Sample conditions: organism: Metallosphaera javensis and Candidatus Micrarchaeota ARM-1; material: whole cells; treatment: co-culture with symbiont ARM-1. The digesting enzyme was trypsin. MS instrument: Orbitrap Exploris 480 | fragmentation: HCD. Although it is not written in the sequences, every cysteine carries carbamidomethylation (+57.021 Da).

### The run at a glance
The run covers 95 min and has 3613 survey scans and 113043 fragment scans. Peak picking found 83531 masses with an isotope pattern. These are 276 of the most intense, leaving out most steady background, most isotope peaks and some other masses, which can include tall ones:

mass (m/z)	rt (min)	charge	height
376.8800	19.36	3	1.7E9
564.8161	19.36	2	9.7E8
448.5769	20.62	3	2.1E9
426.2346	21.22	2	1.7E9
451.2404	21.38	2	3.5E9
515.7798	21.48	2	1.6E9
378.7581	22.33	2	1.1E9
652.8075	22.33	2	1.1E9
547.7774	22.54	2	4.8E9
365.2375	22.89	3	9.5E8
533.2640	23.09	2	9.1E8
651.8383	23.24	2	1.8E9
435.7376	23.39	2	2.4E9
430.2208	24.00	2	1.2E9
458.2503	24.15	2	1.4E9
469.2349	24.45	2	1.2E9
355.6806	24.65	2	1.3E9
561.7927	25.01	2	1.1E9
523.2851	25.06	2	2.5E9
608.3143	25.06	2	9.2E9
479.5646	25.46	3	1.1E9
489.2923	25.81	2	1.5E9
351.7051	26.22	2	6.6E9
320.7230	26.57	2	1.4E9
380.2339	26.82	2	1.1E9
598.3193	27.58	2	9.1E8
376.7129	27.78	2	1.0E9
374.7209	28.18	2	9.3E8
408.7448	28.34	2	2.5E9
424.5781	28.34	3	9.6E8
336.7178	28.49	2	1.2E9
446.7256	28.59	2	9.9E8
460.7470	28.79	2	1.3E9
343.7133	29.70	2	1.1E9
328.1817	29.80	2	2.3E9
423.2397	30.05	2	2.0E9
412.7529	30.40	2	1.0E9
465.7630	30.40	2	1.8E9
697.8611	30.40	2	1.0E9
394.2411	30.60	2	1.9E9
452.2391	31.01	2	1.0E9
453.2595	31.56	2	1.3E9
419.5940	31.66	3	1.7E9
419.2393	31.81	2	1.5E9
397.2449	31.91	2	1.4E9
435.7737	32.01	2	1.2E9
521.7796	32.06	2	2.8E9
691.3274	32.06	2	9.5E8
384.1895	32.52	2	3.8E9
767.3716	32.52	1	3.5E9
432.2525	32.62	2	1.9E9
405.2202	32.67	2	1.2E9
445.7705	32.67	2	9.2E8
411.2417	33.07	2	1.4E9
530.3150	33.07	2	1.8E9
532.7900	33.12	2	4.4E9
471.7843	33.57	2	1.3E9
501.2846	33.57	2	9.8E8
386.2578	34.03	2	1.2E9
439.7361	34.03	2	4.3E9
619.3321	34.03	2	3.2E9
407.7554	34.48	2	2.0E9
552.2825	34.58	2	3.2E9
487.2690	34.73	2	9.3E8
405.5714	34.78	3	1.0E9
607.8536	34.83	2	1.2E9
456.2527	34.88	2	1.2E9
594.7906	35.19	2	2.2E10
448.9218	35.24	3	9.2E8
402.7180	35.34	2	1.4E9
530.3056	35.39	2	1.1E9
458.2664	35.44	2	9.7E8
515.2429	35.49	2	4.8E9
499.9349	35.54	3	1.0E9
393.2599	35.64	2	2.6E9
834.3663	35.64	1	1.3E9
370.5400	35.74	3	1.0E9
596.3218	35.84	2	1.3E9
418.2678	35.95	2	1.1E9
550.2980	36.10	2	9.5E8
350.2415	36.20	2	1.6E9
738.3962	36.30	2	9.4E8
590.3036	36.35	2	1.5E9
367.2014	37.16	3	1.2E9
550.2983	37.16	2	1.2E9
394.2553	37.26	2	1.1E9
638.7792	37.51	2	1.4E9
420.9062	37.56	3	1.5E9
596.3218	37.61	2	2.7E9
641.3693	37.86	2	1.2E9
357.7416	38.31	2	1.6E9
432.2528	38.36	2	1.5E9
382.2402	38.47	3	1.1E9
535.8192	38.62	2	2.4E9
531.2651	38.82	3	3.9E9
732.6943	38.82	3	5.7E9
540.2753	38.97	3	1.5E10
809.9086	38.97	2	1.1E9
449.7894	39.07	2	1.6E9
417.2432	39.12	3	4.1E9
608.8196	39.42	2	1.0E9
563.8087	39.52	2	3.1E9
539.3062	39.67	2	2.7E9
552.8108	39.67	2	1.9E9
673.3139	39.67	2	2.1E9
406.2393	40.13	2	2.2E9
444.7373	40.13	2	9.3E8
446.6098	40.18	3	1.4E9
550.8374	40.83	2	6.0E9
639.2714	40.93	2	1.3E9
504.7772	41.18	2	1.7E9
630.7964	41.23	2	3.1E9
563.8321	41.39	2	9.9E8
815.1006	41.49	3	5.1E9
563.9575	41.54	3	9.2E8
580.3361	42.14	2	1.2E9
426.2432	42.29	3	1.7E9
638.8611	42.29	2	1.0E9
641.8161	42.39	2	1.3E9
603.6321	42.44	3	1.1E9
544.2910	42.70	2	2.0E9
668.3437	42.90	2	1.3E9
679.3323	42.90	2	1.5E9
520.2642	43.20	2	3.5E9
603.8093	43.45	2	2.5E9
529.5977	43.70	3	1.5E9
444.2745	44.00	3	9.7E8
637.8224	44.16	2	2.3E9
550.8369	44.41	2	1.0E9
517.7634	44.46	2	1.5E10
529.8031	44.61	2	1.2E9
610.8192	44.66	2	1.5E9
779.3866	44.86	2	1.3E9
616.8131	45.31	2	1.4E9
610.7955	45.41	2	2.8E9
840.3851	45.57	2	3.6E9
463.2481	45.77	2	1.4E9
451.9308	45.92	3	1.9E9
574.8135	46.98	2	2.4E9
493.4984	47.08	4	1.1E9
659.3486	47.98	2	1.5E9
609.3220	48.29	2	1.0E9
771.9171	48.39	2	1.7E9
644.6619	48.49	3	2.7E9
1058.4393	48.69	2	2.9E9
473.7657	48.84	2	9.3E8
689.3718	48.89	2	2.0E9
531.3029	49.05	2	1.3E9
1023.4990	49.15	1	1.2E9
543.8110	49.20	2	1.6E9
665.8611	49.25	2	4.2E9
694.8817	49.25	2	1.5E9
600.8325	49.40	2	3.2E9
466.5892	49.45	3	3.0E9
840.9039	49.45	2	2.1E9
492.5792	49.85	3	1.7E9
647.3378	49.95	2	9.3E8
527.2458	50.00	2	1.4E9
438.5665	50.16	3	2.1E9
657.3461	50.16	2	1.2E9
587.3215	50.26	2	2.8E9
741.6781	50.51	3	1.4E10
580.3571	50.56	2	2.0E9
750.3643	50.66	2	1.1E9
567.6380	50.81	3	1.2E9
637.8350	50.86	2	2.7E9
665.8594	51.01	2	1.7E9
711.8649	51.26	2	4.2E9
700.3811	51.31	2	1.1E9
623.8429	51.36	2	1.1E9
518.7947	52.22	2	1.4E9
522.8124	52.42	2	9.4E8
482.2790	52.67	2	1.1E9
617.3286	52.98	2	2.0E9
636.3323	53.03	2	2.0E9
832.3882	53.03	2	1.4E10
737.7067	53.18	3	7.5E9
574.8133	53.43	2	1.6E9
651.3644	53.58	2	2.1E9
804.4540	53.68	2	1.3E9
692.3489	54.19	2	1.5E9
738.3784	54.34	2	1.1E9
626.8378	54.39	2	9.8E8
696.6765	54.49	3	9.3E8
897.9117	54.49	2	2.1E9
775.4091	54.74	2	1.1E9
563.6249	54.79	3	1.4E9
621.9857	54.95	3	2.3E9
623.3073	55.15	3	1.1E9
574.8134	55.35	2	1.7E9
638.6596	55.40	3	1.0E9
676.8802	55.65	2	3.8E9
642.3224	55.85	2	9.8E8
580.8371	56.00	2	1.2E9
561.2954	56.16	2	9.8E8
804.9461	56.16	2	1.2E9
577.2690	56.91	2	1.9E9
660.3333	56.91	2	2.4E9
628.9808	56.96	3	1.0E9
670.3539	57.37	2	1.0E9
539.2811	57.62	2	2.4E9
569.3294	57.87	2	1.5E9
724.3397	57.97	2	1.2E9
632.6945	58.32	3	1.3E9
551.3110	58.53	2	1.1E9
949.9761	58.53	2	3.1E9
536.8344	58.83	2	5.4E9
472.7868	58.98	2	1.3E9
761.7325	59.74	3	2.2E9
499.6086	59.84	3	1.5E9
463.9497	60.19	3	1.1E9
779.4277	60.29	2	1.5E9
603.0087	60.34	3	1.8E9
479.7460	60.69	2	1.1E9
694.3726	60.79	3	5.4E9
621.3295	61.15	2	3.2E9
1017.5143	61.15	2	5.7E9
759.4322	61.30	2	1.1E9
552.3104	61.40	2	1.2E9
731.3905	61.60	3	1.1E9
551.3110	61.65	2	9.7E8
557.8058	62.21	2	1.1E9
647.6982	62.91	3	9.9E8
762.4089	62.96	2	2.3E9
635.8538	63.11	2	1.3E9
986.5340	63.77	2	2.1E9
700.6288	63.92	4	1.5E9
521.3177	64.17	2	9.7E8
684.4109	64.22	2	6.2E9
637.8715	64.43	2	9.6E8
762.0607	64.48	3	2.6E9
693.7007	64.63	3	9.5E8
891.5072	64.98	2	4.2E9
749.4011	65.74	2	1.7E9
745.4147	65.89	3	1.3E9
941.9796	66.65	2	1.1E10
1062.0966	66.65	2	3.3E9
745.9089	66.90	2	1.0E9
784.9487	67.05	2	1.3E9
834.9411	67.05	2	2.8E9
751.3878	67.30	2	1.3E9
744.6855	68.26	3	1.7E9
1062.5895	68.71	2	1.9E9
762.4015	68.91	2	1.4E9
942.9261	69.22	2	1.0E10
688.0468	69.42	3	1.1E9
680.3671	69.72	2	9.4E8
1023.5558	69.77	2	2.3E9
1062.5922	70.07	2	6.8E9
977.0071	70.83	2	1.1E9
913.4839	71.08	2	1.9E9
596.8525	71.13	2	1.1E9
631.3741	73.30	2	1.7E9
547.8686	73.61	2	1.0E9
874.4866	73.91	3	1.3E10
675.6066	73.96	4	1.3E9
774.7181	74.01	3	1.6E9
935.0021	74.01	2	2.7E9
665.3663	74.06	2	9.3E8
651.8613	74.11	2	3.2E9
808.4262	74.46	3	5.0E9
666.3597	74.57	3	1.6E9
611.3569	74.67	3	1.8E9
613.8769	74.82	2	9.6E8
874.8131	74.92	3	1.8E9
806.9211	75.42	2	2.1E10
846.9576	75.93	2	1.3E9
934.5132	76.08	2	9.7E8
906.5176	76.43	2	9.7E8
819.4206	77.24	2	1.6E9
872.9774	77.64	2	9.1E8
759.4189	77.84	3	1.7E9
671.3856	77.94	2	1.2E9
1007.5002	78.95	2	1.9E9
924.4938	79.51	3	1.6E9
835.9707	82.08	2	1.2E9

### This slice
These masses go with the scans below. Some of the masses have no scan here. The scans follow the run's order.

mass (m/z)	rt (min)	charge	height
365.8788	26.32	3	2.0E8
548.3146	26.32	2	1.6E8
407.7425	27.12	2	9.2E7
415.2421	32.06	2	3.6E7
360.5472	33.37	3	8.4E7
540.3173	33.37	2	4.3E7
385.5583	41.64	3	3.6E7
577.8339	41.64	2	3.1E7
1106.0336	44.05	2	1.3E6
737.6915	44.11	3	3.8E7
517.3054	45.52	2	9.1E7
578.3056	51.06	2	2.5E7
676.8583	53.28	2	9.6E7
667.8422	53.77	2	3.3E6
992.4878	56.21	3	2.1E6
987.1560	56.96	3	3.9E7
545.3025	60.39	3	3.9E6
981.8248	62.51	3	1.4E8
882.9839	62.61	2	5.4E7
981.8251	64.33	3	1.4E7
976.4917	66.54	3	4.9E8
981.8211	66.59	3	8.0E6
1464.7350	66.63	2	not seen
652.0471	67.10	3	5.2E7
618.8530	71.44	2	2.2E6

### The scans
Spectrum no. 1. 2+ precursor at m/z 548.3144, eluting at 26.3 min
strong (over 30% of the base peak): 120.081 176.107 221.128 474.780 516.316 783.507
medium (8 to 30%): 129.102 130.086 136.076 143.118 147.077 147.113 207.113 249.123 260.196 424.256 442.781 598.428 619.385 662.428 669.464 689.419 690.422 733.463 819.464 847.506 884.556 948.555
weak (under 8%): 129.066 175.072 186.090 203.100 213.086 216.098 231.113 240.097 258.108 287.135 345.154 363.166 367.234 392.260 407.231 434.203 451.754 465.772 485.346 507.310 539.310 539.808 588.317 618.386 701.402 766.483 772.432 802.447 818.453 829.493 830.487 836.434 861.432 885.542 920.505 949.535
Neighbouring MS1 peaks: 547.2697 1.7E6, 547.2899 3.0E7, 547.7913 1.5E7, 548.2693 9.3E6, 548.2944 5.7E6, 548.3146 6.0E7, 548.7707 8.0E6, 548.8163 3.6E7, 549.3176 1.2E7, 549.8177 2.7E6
Suggested sequence: FTNALK(me)M(ox)LK
ID confidence: 90%
Not ruled out: none in contention
Matched peaks: {"120.081": "imm(F)", "221.128": "a2", "516.316": "prec-64(2+)", "783.507": "y7-64", "474.780": "y8(2+)", "847.506": "y7", "147.113": "y1", "249.123": "b2", "424.256": "y7(2+)", "129.102": "y1-18", "442.781": "y8-64(2+)", "733.463": "y6", "130.086": "y1-17", "884.556": "y8-64", "669.464": "y6-64", "662.428": "y5", "948.555": "y8", "598.428": "y5-64", "260.196": "y2", "392.260": "y7-64(2+)", "539.808": "prec-18(2+) iso1", "345.154": "b3-18", "539.310": "prec-18(2+)", "485.346": "y4-64", "434.203": "b4", "231.113": "b2-18", "836.434": "b7", "363.166": "b3", "772.432": "b7-64", "216.098": "int. TN", "407.231": "y3", "830.487": "y7-17", "287.135": "int. TNA", "465.772": "y8-18(2+)", "367.234": "y6(2+)"}

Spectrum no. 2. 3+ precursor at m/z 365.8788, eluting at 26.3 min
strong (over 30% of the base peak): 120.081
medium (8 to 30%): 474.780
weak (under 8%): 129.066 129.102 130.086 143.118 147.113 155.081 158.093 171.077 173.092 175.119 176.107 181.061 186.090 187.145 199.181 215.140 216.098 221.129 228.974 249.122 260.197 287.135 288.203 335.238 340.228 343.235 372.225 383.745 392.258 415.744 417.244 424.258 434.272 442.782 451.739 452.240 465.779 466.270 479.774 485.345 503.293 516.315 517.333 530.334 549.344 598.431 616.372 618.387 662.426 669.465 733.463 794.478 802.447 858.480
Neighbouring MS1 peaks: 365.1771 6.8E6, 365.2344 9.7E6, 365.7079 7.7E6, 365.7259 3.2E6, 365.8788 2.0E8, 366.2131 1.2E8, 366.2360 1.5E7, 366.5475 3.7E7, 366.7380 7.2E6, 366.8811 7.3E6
Same neutral mass as scan 1, in a different charge state and at about the same time. The peaks in common include that scan's b2, y1, y2, y5, y6, y7(2+) and y8(2+).
Suggested sequence: FTNALK(me)M(ox)LK
ID confidence: 90%
Not ruled out: none in contention
Matched peaks: {"120.081": "imm(F)", "474.780": "y8(2+)", "442.782": "y8-64(2+)", "424.258": "y7(2+)", "216.098": "int. TN", "129.102": "y1-18", "147.113": "y1", "221.129": "a2", "733.463": "y6", "669.465": "y6-64", "130.086": "y1-17", "662.426": "y5", "549.344": "y4", "287.135": "int. TNA", "392.258": "y7-64(2+)", "598.431": "y5-64", "415.744": "y7-17(2+)", "485.345": "y4-64", "466.270": "y8-17(2+)", "465.779": "y8-18(2+)", "249.122": "b2", "343.235": "y3-64", "260.197": "y2"}

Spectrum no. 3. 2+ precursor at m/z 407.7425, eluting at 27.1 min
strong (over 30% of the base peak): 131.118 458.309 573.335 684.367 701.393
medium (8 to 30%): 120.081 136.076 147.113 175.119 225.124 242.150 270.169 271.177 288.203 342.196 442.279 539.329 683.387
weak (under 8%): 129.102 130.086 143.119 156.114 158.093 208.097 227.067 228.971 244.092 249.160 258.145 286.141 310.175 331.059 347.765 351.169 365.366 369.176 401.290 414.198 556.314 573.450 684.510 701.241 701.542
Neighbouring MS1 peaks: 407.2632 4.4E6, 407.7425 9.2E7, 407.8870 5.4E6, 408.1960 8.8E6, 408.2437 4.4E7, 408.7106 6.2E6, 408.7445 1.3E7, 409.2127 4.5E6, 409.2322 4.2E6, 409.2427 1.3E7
Suggested sequence: IQDGIIR
ID confidence: 95%
Not ruled out: none in contention
Matched peaks: {"573.335": "y5", "701.393": "y6", "458.309": "y4", "684.367": "y6-17", "175.119": "y1", "342.196": "y6-18(2+)", "288.203": "y2", "242.150": "b2", "225.124": "b2-17", "271.177": "y2-17", "683.387": "y6-18", "286.141": "int. DGI", "244.092": "int. QD", "556.314": "y5-17", "158.093": "y1-17", "414.198": "b4", "401.290": "y3"}

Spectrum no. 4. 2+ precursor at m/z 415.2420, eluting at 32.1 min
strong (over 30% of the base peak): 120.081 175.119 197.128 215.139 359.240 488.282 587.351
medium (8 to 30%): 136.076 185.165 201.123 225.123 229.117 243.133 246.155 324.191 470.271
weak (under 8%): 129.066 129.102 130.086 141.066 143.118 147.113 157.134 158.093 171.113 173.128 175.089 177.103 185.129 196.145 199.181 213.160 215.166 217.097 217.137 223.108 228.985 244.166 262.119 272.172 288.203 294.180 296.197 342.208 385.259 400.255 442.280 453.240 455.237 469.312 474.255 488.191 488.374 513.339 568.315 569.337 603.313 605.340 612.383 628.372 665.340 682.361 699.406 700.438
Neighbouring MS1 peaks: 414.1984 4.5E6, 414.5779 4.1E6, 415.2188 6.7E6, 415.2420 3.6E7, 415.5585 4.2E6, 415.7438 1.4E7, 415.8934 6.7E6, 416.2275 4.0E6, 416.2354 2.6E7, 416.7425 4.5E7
Suggested sequence: ELVEIAR
ID confidence: 95%
Not ruled out: none in contention
Matched peaks: {"488.282": "y4", "587.351": "y5", "215.139": "a2", "359.240": "y3", "175.119": "y1", "246.155": "y2", "243.133": "b2", "229.117": "int. VE", "201.123": "int. VE-28", "470.271": "y4-18", "225.123": "b2-18", "324.191": "b3-18", "185.165": "int. LV-28", "158.093": "y1-17", "700.438": "y6", "157.134": "int. IA-28", "185.129": "int. IA", "213.160": "int. LV", "569.337": "y5-18", "294.180": "y5(2+)", "453.240": "b4-18"}

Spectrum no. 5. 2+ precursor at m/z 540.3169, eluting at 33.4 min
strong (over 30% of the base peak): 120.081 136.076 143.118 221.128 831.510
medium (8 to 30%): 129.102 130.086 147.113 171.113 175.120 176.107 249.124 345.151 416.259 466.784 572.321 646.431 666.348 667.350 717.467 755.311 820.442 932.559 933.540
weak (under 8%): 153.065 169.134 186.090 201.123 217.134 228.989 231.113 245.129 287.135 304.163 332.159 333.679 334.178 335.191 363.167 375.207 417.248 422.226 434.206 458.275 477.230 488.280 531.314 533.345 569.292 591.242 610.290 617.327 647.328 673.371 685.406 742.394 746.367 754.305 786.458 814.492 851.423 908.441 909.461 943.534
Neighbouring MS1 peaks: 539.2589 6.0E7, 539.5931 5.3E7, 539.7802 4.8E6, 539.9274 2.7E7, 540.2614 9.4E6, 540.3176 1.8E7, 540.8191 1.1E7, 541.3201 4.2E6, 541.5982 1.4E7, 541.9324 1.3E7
Relative to scan 1, this peptide measures about 15.99 Da lighter. The peaks in common include that scan's b2, b3, b4 and y1. Moved by the same mass, divided by the ion's charge: scan 1's b7 to 820.442, y5 to 646.431, y6 to 717.467, y7 to 831.510, y7(2+) to 416.259.
Suggested sequence: FTNALK(me)MLK
ID confidence: 85%
Not ruled out: none in contention
Matched peaks: {"120.081": "imm(F)", "831.510": "y7", "221.128": "a2", "147.113": "y1", "466.784": "y8(2+)", "717.467": "y6", "932.559": "y8", "130.086": "y1-17", "646.431": "y5", "129.102": "y1-18", "249.124": "b2", "820.442": "b7", "345.151": "b3-18", "416.259": "y7(2+)", "533.345": "y4", "231.113": "b2-18", "434.206": "b4", "458.275": "y8-17(2+)", "814.492": "y7-17", "531.314": "prec-18(2+)", "245.129": "int. ML", "287.135": "int. TNA", "363.167": "b3"}

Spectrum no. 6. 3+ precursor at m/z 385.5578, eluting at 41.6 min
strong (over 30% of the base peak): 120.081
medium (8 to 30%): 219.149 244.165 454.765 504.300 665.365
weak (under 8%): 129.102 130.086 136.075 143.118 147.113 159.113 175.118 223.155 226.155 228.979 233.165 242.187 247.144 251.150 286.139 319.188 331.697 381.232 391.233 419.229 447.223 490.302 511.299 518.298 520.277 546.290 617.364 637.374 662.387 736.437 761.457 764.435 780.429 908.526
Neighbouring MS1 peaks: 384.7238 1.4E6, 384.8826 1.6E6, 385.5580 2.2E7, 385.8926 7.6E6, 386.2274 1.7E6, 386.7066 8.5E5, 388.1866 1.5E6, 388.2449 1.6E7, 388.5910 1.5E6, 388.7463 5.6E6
Suggested sequence: FVFVK(me)EFPK
ID confidence: 90%
Not ruled out: none in contention
Matched peaks: {"120.081": "imm(F)", "219.149": "a2", "454.765": "y7(2+)", "244.165": "y2", "504.300": "y8(2+)", "129.102": "y1-18", "147.113": "y1", "662.387": "y5", "518.298": "int. FVK(me)E", "247.144": "b2", "764.435": "b6", "761.457": "y6", "130.086": "y1-17", "381.232": "y6(2+)", "391.233": "y3", "226.155": "y2-18", "908.526": "y7", "331.697": "y5(2+)", "419.229": "int. K(me)EF", "242.187": "int. VK(me)", "736.437": "a6", "520.277": "y4"}

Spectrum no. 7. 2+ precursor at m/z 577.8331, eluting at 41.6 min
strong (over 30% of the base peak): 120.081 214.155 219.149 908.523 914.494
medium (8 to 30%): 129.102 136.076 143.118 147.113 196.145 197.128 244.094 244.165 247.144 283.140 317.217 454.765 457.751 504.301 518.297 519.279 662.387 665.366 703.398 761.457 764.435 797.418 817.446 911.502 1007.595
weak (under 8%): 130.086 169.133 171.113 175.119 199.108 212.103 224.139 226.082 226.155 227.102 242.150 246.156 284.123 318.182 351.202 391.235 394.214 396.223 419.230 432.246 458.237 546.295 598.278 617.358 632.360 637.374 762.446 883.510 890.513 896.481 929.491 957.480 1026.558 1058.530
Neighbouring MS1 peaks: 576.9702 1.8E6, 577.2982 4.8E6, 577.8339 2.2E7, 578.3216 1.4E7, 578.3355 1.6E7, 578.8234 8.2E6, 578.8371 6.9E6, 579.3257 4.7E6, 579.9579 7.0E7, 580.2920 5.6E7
Same neutral mass as scan 6, at another charge and at about the same time. Recurring here: that scan's y1, y2, y3, y5, y6, y7, y7(2+) and y8(2+).
Suggested sequence: FVFVK(me)EFPK
ID confidence: 65%
Not ruled out: FVFVKE(me)FPK (prob. 20%)
These differ only in where the modification sits.
Matched peaks for the leading candidate: {"120.081": "imm(F)", "219.149": "a2", "908.523": "y7", "244.165": "y2", "247.144": "b2", "764.435": "b6", "454.765": "y7(2+)", "911.502": "b7", "761.457": "y6", "518.297": "int. FVK(me)E", "147.113": "y1", "662.387": "y5", "129.102": "y1-18", "504.301": "y8(2+)", "1007.595": "y8", "394.214": "b3", "391.235": "y3", "883.510": "a7", "890.513": "y7-18", "226.155": "y2-18", "130.086": "y1-17", "419.230": "int. K(me)EF"}

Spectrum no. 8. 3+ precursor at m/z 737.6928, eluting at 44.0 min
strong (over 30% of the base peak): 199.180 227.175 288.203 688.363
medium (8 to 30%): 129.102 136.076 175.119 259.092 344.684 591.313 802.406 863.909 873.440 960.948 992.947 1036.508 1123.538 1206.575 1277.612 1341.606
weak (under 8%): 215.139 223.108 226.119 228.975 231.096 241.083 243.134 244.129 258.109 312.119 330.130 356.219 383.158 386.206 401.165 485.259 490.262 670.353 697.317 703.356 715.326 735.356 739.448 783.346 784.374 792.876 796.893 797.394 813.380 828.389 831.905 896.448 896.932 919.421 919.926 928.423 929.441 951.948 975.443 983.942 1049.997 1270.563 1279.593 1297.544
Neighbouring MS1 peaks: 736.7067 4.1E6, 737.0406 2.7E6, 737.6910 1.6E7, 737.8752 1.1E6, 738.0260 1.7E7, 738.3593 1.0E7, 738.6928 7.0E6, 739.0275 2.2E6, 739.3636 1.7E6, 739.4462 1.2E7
Suggested sequence: LIEEAAEKAMSYANPTSDIR via the M+2 peak
ID confidence: 90%
Not ruled out: none in contention
Matched peaks: {"199.180": "a2", "688.363": "y6", "288.203": "y2", "227.175": "b2", "873.440": "y8", "802.406": "y7", "136.076": "imm(Y)", "1123.538": "y10", "175.119": "y1", "344.684": "y6(2+)", "591.313": "y5", "1036.508": "y9", "259.092": "int. EE", "356.219": "b3", "330.130": "int. EEA", "490.262": "y4", "243.134": "int. IE", "312.119": "int. EEA-18", "401.165": "int. EEAA", "215.139": "int. IE-28", "231.096": "int. EE-28", "386.206": "y3-17", "241.083": "int. EE-18", "670.353": "y6-18", "485.259": "b4"}

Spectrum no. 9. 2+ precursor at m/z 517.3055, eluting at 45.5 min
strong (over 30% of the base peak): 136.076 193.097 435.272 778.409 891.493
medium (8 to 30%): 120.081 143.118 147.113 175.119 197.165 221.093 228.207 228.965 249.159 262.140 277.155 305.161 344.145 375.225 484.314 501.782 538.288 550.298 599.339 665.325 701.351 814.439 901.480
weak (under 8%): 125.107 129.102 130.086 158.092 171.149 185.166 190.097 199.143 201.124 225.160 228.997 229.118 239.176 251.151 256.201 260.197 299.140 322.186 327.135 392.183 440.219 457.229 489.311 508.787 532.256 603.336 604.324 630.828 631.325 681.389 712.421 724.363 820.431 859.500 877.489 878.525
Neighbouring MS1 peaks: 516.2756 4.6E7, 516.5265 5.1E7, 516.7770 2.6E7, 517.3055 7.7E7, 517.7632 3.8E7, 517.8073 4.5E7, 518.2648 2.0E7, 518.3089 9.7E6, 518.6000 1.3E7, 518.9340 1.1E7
Suggested sequence: K(me)ILDDIFR
ID confidence: 90%
Not ruled out: none in contention
Matched peaks: {"778.409": "y6", "891.493": "y7", "435.272": "y3", "175.119": "y1", "550.298": "y4", "665.325": "y5", "599.339": "b5", "120.081": "imm(F)", "484.314": "b4", "228.207": "a2", "305.161": "y2-17", "344.145": "int. LDD", "712.421": "b6", "158.092": "y1-17", "457.229": "int. ILDD", "256.201": "b2", "239.176": "b2-17", "201.124": "int. LD-28", "229.118": "int. LD", "859.500": "b7", "508.787": "prec-17(2+)", "322.186": "y2"}

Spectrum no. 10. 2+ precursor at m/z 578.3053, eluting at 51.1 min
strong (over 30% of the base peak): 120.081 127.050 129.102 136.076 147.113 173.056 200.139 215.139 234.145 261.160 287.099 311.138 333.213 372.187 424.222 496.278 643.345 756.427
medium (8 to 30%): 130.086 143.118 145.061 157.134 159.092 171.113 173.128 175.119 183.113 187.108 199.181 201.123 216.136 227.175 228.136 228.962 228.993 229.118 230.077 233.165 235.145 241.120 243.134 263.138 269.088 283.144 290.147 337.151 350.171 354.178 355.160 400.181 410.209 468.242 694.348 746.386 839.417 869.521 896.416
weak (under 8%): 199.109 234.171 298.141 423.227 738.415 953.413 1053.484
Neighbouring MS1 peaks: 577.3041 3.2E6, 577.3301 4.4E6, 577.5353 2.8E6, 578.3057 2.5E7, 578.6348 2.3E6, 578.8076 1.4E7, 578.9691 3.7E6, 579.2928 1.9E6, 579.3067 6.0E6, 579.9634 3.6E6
Suggested sequence: GDNIIFYVSK
ID confidence: 99%
Not ruled out: none in contention
Matched peaks: {"234.145": "y2", "756.427": "y6", "643.345": "y5", "287.099": "b3", "120.081": "imm(F)", "129.102": "y1-18", "136.076": "imm(Y)", "200.139": "int. NI-28", "424.222": "int. IFY", "333.213": "y3", "496.278": "y4", "261.160": "int. IF", "173.056": "b2", "311.138": "int. FY", "147.113": "y1", "372.187": "a4", "233.165": "int. IF-28", "283.144": "int. FY-28", "235.145": "int. YV-28", "130.086": "y1-17", "145.061": "a2", "269.088": "b3-18", "199.181": "int. II-28", "400.181": "b4", "230.077": "int. DN", "216.136": "y2-18", "228.136": "int. NI", "869.521": "y7", "410.209": "int. FYV", "187.108": "int. VS", "227.175": "int. II", "263.138": "int. YV", "350.171": "int. YVS", "738.415": "y6-18"}

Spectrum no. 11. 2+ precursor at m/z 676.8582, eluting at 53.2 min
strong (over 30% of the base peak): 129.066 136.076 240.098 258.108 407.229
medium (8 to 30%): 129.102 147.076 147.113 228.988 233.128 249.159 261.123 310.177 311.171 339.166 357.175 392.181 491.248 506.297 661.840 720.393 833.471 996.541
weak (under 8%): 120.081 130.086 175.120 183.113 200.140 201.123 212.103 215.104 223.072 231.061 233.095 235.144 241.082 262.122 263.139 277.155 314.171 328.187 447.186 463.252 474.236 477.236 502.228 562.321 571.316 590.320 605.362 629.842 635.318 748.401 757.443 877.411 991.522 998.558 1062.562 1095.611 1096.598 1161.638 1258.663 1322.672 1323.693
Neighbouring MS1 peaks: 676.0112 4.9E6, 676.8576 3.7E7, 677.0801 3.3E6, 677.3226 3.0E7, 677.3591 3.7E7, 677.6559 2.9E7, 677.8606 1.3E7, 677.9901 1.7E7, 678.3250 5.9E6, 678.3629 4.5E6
Suggested sequence: EQVYIDVVPYK
ID confidence: 99%
Not ruled out: none in contention
Matched peaks: {"407.229": "y3", "136.076": "imm(Y)", "240.098": "b2-18", "258.108": "b2", "339.166": "b3-18", "249.159": "int. YI-28", "233.128": "int. PY-28", "720.393": "y6", "147.113": "y1", "261.123": "int. PY", "392.181": "int. YID", "833.471": "y7", "506.297": "y4", "310.177": "y2", "996.541": "y8", "491.248": "int. VYID", "129.102": "y1-18", "357.175": "b3", "605.362": "y5", "1095.611": "y9", "328.187": "int. IDV", "277.155": "int. YI", "241.082": "b2-17", "263.139": "int. VY", "235.144": "int. VY-28", "502.228": "b4-18", "314.171": "int. DVV", "130.086": "y1-17", "215.104": "int. DV"}

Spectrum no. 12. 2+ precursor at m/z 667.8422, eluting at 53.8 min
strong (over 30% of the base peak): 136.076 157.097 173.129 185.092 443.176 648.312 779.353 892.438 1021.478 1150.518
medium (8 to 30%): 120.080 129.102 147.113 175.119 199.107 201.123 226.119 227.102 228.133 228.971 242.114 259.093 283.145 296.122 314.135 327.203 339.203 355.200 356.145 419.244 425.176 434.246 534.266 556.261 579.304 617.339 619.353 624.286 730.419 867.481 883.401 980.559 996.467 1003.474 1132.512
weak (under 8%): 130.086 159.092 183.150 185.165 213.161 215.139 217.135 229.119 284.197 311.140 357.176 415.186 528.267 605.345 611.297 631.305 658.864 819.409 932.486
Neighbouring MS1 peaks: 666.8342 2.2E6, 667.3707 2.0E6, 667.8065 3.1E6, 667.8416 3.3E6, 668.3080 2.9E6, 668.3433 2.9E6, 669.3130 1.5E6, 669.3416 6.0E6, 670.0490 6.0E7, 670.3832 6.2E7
Suggested sequence: no peptide assigned

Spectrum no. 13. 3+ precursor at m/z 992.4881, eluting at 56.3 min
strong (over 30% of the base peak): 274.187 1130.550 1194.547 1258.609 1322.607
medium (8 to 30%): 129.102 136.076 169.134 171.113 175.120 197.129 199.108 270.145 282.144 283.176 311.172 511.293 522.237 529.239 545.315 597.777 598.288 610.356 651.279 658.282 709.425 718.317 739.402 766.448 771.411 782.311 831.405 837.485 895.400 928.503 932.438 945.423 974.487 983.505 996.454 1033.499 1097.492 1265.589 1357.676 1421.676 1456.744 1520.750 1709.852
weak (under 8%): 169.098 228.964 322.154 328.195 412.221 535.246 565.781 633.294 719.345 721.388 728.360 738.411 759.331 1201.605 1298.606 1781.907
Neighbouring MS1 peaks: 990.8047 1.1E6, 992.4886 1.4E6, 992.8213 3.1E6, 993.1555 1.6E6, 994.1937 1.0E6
Suggested sequence: VSTPVNW(diox)EPGKEVVVGAPTTLMEAEM(ox)R
ID confidence: 80%
Not ruled out: none in contention
Matched peaks: {"1194.547": "y10", "1130.550": "y10-64", "1322.607": "y12", "1258.609": "y12-64", "658.282": "int. PVNW(diox)E", "597.777": "y10(2+)", "610.356": "int. PGKEVV", "782.311": "y6", "1421.676": "y13", "529.239": "int. PVNW(diox)", "1357.676": "y13-64", "311.172": "int. PVN", "996.454": "y8", "270.145": "b3-18", "175.120": "y1", "651.279": "y5", "522.237": "y4", "1097.492": "y9", "1265.589": "y11", "718.317": "y6-64", "1456.744": "y14-64", "895.400": "y7", "945.423": "b8", "283.176": "int. PGK", "1033.499": "y9-64", "1520.750": "y14", "831.405": "y7-64", "412.221": "int. TPVN", "565.781": "y10-64(2+)", "633.294": "y11(2+)", "322.154": "y2", "728.360": "b13(2+)", "719.345": "b13-18(2+)", "169.098": "b2-18", "1781.907": "b17"}

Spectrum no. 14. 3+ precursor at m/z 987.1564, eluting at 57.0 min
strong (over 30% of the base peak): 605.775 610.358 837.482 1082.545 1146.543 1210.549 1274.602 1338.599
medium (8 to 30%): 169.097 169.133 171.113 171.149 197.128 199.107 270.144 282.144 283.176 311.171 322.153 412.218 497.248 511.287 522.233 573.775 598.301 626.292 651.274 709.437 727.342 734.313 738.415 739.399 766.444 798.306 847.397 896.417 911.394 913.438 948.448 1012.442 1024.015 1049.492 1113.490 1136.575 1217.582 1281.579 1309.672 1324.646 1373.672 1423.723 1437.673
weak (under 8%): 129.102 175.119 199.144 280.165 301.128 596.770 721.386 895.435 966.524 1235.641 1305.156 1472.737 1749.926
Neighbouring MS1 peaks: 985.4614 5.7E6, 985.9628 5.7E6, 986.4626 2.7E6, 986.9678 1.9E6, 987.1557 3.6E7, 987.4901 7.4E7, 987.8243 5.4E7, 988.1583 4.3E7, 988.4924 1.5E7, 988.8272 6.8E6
Suggested sequence: VSTPVNWEPGKEVVVGAPTTLM(ox)EAEM(ox)R
ID confidence: 99%
Not ruled out: none in contention
Matched peaks: {"1210.549": "y10", "1146.543": "y10-64", "605.775": "y10(2+)", "1274.602": "y12-64", "1338.599": "y12", "610.358": "int. PGKEVV", "626.292": "int. PVNWE", "573.775": "y10-64(2+)", "270.144": "b3-18", "311.171": "int. PVN", "511.287": "int. PGKEV", "1373.672": "y13-64", "798.306": "y6", "1012.442": "y8", "1437.673": "y13", "169.133": "int. PV-28", "283.176": "int. PGK", "734.313": "y6-64", "1113.490": "y9", "948.448": "y8-64", "911.394": "y7", "412.218": "int. TPVN", "651.274": "y5", "171.113": "int. TP-28", "197.128": "int. PV", "913.438": "b8", "199.107": "int. TP", "1217.582": "y11-64", "1049.492": "b10-18", "847.397": "y7-64", "522.233": "y4", "171.149": "int. VV-28", "1281.579": "y11", "322.153": "y2", "1024.015": "y19(2+)", "598.301": "b11(2+)", "896.417": "b8-17", "1423.723": "b13", "169.097": "b2-18", "497.248": "int. PVNW", "1324.646": "b12", "199.144": "int. VV", "1472.737": "y14-64", "175.119": "y1", "596.770": "y10-18(2+)", "1749.926": "b17", "301.128": "int. NW", "895.435": "b8-18"}

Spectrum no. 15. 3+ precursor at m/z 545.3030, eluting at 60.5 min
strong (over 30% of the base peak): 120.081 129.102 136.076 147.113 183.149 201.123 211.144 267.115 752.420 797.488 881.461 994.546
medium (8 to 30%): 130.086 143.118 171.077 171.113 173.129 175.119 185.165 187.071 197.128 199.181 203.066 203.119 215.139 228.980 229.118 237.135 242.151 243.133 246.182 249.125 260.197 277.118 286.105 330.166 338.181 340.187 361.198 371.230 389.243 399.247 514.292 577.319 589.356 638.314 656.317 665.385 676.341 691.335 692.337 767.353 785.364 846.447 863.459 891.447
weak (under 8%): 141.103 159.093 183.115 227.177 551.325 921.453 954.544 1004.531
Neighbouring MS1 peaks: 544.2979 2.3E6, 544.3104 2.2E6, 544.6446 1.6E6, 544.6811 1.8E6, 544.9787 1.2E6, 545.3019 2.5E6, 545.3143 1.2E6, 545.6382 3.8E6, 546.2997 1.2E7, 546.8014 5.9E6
Suggested sequence: KWYVDLDNIQIVK
ID confidence: 70%
Not ruled out: none in contention
Matched peaks: {"129.102": "y1-18", "147.113": "y1", "136.076": "imm(Y)", "130.086": "y1-17", "692.337": "b5", "638.314": "b10(2+)", "246.182": "y2", "577.319": "b4", "159.093": "imm(W)"}

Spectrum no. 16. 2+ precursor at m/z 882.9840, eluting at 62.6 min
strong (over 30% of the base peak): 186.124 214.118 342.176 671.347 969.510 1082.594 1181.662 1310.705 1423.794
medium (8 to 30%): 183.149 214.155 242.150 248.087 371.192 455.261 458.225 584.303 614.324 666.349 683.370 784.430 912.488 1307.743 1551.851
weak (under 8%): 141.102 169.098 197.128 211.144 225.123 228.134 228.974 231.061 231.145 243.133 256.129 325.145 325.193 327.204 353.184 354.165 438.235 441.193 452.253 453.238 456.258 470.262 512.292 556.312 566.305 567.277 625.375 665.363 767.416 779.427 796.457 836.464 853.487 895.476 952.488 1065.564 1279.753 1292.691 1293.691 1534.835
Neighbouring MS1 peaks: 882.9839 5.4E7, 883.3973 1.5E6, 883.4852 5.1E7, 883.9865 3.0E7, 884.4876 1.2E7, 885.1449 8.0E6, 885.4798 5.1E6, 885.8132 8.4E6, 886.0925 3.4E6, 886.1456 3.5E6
Suggested sequence: NVQIEVLGQIGRPIND
ID confidence: 99%
Not ruled out: none in contention
Matched peaks: {"969.510": "y9", "342.176": "b3", "1082.594": "y10", "1310.705": "y12", "186.124": "a2", "671.347": "y6", "1181.662": "y11", "1423.794": "y13", "214.118": "b2", "1307.743": "b12", "458.225": "y4", "784.430": "y7", "584.303": "b5", "455.261": "b4", "248.087": "y2", "912.488": "y8", "683.370": "b6", "371.192": "int. QIE", "183.149": "int. PI-28", "214.155": "int. QI-28", "1551.851": "y14", "614.324": "y5", "242.150": "int. QI", "666.349": "b6-17", "211.144": "int. PI", "228.134": "int. VQ", "567.277": "b5-17", "1293.691": "y12-18 iso1", "470.262": "int. VQIE", "952.488": "y9-17", "353.184": "int. QIE-18", "1292.691": "y12-18", "779.427": "b7-17", "1065.564": "y10-17", "231.061": "y2-17", "1279.753": "a12", "225.123": "int. IE-18", "796.457": "b7", "441.193": "y4-17", "243.133": "int. IE", "556.312": "a5", "438.235": "b4-17", "665.363": "b6-18"}

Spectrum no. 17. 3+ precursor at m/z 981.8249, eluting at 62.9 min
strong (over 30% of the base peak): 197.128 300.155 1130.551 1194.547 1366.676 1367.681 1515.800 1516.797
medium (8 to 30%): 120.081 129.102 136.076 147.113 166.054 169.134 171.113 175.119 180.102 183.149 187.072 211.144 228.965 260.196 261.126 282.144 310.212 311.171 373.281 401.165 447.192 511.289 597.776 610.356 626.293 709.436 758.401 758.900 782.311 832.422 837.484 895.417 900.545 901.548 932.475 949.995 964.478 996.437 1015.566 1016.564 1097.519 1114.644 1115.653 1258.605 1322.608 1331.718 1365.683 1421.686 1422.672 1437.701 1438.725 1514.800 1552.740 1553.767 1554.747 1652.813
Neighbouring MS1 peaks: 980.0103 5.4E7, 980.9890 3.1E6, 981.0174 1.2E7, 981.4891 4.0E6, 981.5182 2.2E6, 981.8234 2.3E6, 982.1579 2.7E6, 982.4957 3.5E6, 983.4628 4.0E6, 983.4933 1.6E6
Suggested sequence: VSTPVNWEPGKEVVVGAPTTLM(ox)EAEMR
ID confidence: 45%
Not ruled out: VSTPVNWEPGKEVVVGAPTTLMEAEM(ox)R (prob. 40%)
These differ only in where the modification sits.
Matched peaks for the leading candidate: {"1194.547": "y10", "1130.551": "y10-64", "1322.608": "y12", "1258.605": "y12-64", "782.311": "y6", "597.776": "y10(2+)", "895.417": "y7", "996.437": "y8", "175.119": "y1", "1421.686": "y13", "1422.672": "y26(2+)"}

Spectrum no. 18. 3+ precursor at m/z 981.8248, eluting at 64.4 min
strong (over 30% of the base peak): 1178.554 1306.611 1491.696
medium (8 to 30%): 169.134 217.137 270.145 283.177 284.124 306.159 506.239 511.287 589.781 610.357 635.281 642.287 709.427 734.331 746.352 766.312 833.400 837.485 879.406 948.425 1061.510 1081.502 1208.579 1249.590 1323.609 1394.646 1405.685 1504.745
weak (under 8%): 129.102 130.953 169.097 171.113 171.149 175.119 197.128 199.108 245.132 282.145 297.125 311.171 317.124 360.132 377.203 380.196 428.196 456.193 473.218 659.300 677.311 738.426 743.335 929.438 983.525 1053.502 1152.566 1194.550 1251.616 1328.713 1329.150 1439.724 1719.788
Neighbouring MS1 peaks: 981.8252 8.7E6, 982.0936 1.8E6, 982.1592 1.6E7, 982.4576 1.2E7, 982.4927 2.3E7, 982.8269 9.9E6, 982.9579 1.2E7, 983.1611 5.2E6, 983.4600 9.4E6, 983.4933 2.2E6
Against scan 14, the neutral mass is about 15.99 Da lighter. The peaks in common include that scan's y1. Shifted by that mass: scan 14's y2 to 306.159, y4 to 506.239, y5 to 635.281.
Suggested sequence: VSTPVNW(ox)EPGKEVVVGAPTTLMEAEMR
ID confidence: 55%
Not ruled out: VSTPVNWEP(ox)GKEVVVGAPTTLMEAEMR (prob. 10%); VSTP(ox)VNWEPGKEVVVGAPTTLMEAEMR (prob. 5%)
These differ only in where the modification sits.
Matched peaks for the leading candidate: {"1178.554": "y10", "1306.611": "y12", "1405.685": "y13", "1323.609": "b12-17", "589.781": "y10(2+)", "642.287": "int. PVNW(ox)E", "610.357": "int. PGKEVV", "169.134": "int. PV-28", "1249.590": "y11", "1081.502": "y9", "270.145": "b3-18", "217.137": "int. LM-28", "1504.745": "y14", "879.406": "y7", "511.287": "int. PGKEV", "306.159": "y2", "635.281": "y5", "284.124": "int. EPG", "506.239": "y4", "283.177": "int. PGK", "169.097": "b2-18", "199.108": "int. TP", "171.113": "int. TP-28", "311.171": "int. PVN", "175.119": "y1", "245.132": "int. LM", "929.438": "b8", "1439.724": "b13", "197.128": "int. PV", "317.124": "int. NW(ox)"}

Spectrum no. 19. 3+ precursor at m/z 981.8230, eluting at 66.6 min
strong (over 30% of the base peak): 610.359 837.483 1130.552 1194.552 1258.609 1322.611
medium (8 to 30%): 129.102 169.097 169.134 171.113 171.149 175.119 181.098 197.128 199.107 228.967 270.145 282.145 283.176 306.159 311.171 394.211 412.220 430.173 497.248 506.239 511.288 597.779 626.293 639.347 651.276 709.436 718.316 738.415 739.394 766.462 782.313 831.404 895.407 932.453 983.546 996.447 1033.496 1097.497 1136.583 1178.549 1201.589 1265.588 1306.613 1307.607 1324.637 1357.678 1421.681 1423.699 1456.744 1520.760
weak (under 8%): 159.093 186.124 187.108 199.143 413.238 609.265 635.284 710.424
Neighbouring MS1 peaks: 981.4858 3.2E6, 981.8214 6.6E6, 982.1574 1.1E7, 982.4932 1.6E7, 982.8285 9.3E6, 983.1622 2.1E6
Against scan 14, the neutral mass is about 16.00 Da lighter. Recurring here: scan 14's b12, b13 and y1. Moved by the same mass: that scan's y2 to 306.159, y4 to 506.239, y5 to 635.284, y6 to 782.313, y7 to 895.407.
Suggested sequence: VSTPVNWEPGKEVVVGAPTTLM(ox)EAEMR
ID confidence: 98%
Not ruled out: none in contention
Matched peaks: {"1130.552": "y10-64", "1194.552": "y10", "1258.609": "y12-64", "610.359": "int. PGKEVV", "1322.611": "y12", "511.288": "int. PGKEV", "626.293": "int. PVNWE", "311.171": "int. PVN", "283.176": "int. PGK", "597.779": "y10(2+)", "1357.678": "y13-64", "270.145": "b3-18", "1421.681": "y13", "782.313": "y6", "996.447": "y8", "1324.637": "b12", "932.453": "y8-64", "1097.497": "y9", "895.407": "y7", "175.119": "y1", "718.316": "y6-64", "412.220": "int. TPVN", "1307.607": "b12-17", "1033.496": "y9-64", "1456.744": "y14-64", "306.159": "y2", "1201.589": "y11-64", "169.097": "b2-18", "430.173": "int. NWE", "1423.699": "b13", "831.404": "y7-64", "497.248": "int. PVNW", "1265.588": "y11", "506.239": "y4", "1520.760": "y14", "159.093": "imm(W)", "413.238": "int. PTTL", "187.108": "b2", "635.284": "y5"}

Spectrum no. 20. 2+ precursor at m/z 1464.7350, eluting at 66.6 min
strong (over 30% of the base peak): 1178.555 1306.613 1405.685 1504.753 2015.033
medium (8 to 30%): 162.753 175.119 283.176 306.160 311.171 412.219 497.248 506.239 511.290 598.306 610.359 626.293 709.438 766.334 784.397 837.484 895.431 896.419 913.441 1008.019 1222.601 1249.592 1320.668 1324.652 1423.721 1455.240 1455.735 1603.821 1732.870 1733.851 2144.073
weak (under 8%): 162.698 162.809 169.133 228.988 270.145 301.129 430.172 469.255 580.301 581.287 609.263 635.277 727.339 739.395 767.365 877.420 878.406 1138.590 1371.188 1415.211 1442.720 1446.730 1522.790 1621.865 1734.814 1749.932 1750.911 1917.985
Suggested sequence: VSTPVNWEPGKEVVVGAPTTLMEAEMR via the M+1 peak
ID confidence: 99%
Not ruled out: none in contention
Matched peaks: {"2015.033": "y19", "1306.613": "y12", "1178.555": "y10", "1405.685": "y13", "1504.753": "y14", "1732.870": "y16", "1320.668": "y24(2+)", "1455.735": "prec-17(2+)", "1603.821": "y15", "626.293": "int. PVNWE", "311.171": "int. PVN", "1008.019": "y19(2+)", "306.160": "y2", "896.419": "b8-17", "913.441": "b8", "506.239": "y4", "1249.592": "y11", "2144.073": "y20", "610.359": "int. PGKEVV", "283.176": "int. PGK", "895.431": "b8-18", "175.119": "y1", "1455.240": "prec-18(2+)", "784.397": "b7", "497.248": "int. PVNW", "1222.601": "y22(2+)", "1423.721": "b13", "1324.652": "b12", "412.219": "int. TPVN", "511.290": "int. PGKEV", "1522.790": "b14", "1621.865": "b15", "767.365": "b7-17", "430.172": "int. NWE", "1917.985": "y18", "270.145": "b3-18", "1749.932": "b17", "301.129": "int. NW", "635.277": "y5", "1138.590": "b22-17(2+)", "1371.188": "y25(2+)", "581.287": "b6-17"}

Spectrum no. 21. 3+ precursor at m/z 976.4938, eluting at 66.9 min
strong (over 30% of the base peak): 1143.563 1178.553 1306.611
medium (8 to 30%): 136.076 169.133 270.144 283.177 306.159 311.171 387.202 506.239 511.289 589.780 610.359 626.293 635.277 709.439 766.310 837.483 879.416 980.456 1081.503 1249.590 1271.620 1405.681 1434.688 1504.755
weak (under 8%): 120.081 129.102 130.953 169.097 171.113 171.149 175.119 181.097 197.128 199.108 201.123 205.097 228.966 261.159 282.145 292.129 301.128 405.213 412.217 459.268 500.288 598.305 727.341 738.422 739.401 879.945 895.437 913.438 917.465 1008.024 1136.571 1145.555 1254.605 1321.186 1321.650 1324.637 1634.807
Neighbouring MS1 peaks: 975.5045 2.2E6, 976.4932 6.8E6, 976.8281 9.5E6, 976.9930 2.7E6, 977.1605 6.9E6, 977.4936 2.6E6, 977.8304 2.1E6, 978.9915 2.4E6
Relative to scan 19, this peptide measures about 15.99 Da lighter. Shared peaks include that scan's b12, y1, y2, y4 and y5. Shifted by that mass: that scan's y6 to 766.310, y7 to 879.416, y8 to 980.456, y9 to 1081.503, y10 to 1178.553.
Suggested sequence: VSTPVNWEPGKEVVVGAPTTLMEAEMR
ID confidence: 99%
Not ruled out: none in contention
Matched peaks: {"1178.553": "y10", "1306.611": "y12", "1405.681": "y13", "766.310": "y6", "610.359": "int. PGKEVV", "589.780": "y10(2+)", "879.416": "y7", "980.456": "y8", "1081.503": "y9", "626.293": "int. PVNWE", "1249.590": "y11", "1504.755": "y14", "311.171": "int. PVN", "270.144": "b3-18", "306.159": "y2", "511.289": "int. PGKEV", "506.239": "y4", "635.277": "y5", "169.133": "int. PV-28", "283.177": "int. PGK", "175.119": "y1", "171.113": "int. TP-28", "197.128": "int. PV", "412.217": "int. TPVN", "199.108": "int. TP", "1008.024": "y19(2+)", "598.305": "b11(2+)", "181.097": "int. TP-18", "913.438": "b8", "169.097": "b2-18", "895.437": "b8-18", "301.128": "int. NW", "1324.637": "b12"}

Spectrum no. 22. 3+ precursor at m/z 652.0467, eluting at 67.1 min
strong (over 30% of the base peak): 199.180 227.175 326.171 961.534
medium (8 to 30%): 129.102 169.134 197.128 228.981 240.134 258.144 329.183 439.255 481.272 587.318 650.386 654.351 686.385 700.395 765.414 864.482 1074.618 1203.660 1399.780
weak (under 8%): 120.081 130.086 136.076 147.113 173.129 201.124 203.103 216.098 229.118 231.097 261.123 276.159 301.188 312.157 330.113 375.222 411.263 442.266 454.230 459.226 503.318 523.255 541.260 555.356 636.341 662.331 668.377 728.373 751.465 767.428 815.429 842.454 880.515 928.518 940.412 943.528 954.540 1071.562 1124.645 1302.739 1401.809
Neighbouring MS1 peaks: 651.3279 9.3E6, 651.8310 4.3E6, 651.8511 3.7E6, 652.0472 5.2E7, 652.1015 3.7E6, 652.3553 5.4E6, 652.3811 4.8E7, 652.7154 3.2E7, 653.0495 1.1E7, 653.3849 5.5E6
Suggested sequence: LLLSGAPVEIPVDFKVEK
ID confidence: 99%
Not ruled out: none in contention
Matched peaks: {"961.534": "y8", "199.180": "a2", "227.175": "b2", "326.171": "int. PVE", "169.134": "int. PV-28", "197.128": "int. PV", "700.395": "y12(2+)", "1203.660": "y10", "1399.780": "y12", "481.272": "y8(2+)", "439.255": "int. PVEI", "1074.618": "y9", "765.414": "y6", "650.386": "y5", "587.318": "int. PVDFK", "258.144": "y2-18", "129.102": "y1-18", "329.183": "int. LSGA", "686.385": "int. PVDFKV", "864.482": "y7", "147.113": "y1", "555.356": "b6", "201.124": "int. LS", "312.157": "int. PVD", "1302.739": "y11", "216.098": "int. SGA", "459.226": "int. PVDF", "503.318": "y4", "943.528": "y8-18", "880.515": "b9", "276.159": "y2", "120.081": "imm(F)", "173.129": "int. LS-28", "375.222": "y3", "751.465": "b8", "229.118": "int. VE", "130.086": "y1-17"}

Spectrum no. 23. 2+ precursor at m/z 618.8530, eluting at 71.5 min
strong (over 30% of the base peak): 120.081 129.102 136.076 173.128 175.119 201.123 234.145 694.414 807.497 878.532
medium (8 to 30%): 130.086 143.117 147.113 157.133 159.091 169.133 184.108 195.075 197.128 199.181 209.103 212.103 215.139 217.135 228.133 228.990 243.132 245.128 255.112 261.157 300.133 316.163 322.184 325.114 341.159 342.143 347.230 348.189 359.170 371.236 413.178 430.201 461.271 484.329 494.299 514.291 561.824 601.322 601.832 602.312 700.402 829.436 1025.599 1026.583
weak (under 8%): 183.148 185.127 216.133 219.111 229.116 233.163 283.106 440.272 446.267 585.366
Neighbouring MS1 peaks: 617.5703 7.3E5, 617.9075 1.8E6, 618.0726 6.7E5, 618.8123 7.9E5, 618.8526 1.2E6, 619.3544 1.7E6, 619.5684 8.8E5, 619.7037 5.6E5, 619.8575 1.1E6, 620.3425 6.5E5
Suggested sequence: NPFAISIFLSK
ID confidence: 99%
Not ruled out: none in contention
Matched peaks: {"173.128": "int. IS-28", "120.081": "imm(F)", "129.102": "y1-18", "878.532": "y8", "694.414": "y6", "201.123": "int. IS", "234.145": "y2", "807.497": "y7", "147.113": "y1", "217.135": "int. PF-28", "359.170": "b3", "1025.599": "y9", "342.143": "b3-17", "494.299": "y4", "212.103": "b2", "184.108": "a2", "245.128": "int. PF", "347.230": "y3", "130.086": "y1-17", "341.159": "b3-18", "195.075": "b2-17", "157.133": "int. AI-28", "348.189": "int. SIF", "413.178": "b4-17", "561.824": "y10(2+)", "430.201": "b4", "316.163": "int. PFA", "216.133": "y2-18", "185.127": "int. AI", "219.111": "int. FA"}

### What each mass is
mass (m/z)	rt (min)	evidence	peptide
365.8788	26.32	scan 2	FTNALK(me)M(ox)LK
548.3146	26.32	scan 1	FTNALK(me)M(ox)LK
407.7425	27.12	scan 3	IQDGIIR
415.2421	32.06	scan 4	ELVEIAR
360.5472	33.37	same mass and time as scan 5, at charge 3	FTNALK(me)MLK
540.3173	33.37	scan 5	FTNALK(me)MLK
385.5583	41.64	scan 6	FVFVK(me)EFPK
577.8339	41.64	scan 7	FVFVK(me)EFPK (site uncertain)
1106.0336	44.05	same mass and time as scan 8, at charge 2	LIEEAAEKAMSYANPTSDIR via the M+2 peak
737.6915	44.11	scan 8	LIEEAAEKAMSYANPTSDIR via the M+2 peak
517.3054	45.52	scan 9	K(me)ILDDIFR
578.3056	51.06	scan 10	GDNIIFYVSK
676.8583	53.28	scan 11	EQVYIDVVPYK
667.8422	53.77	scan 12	unlabelled
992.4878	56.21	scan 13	VSTPVNW(diox)EPGKEVVVGAPTTLMEAEM(ox)R (uncertain)
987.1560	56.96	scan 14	VSTPVNWEPGKEVVVGAPTTLM(ox)EAEM(ox)R
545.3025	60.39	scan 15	KWYVDLDNIQIVK (uncertain)
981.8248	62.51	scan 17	VSTPVNWEPGKEVVVGAPTTLM(ox)EAEMR (site uncertain)
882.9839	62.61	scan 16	NVQIEVLGQIGRPIND
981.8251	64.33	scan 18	VSTPVNW(ox)EPGKEVVVGAPTTLMEAEMR (uncertain)
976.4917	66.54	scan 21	VSTPVNWEPGKEVVVGAPTTLMEAEMR
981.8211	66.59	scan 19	VSTPVNWEPGKEVVVGAPTTLM(ox)EAEMR
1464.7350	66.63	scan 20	VSTPVNWEPGKEVVVGAPTTLMEAEMR via the M+1 peak
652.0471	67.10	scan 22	LLLSGAPVEIPVDFKVEK
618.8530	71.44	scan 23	NPFAISIFLSK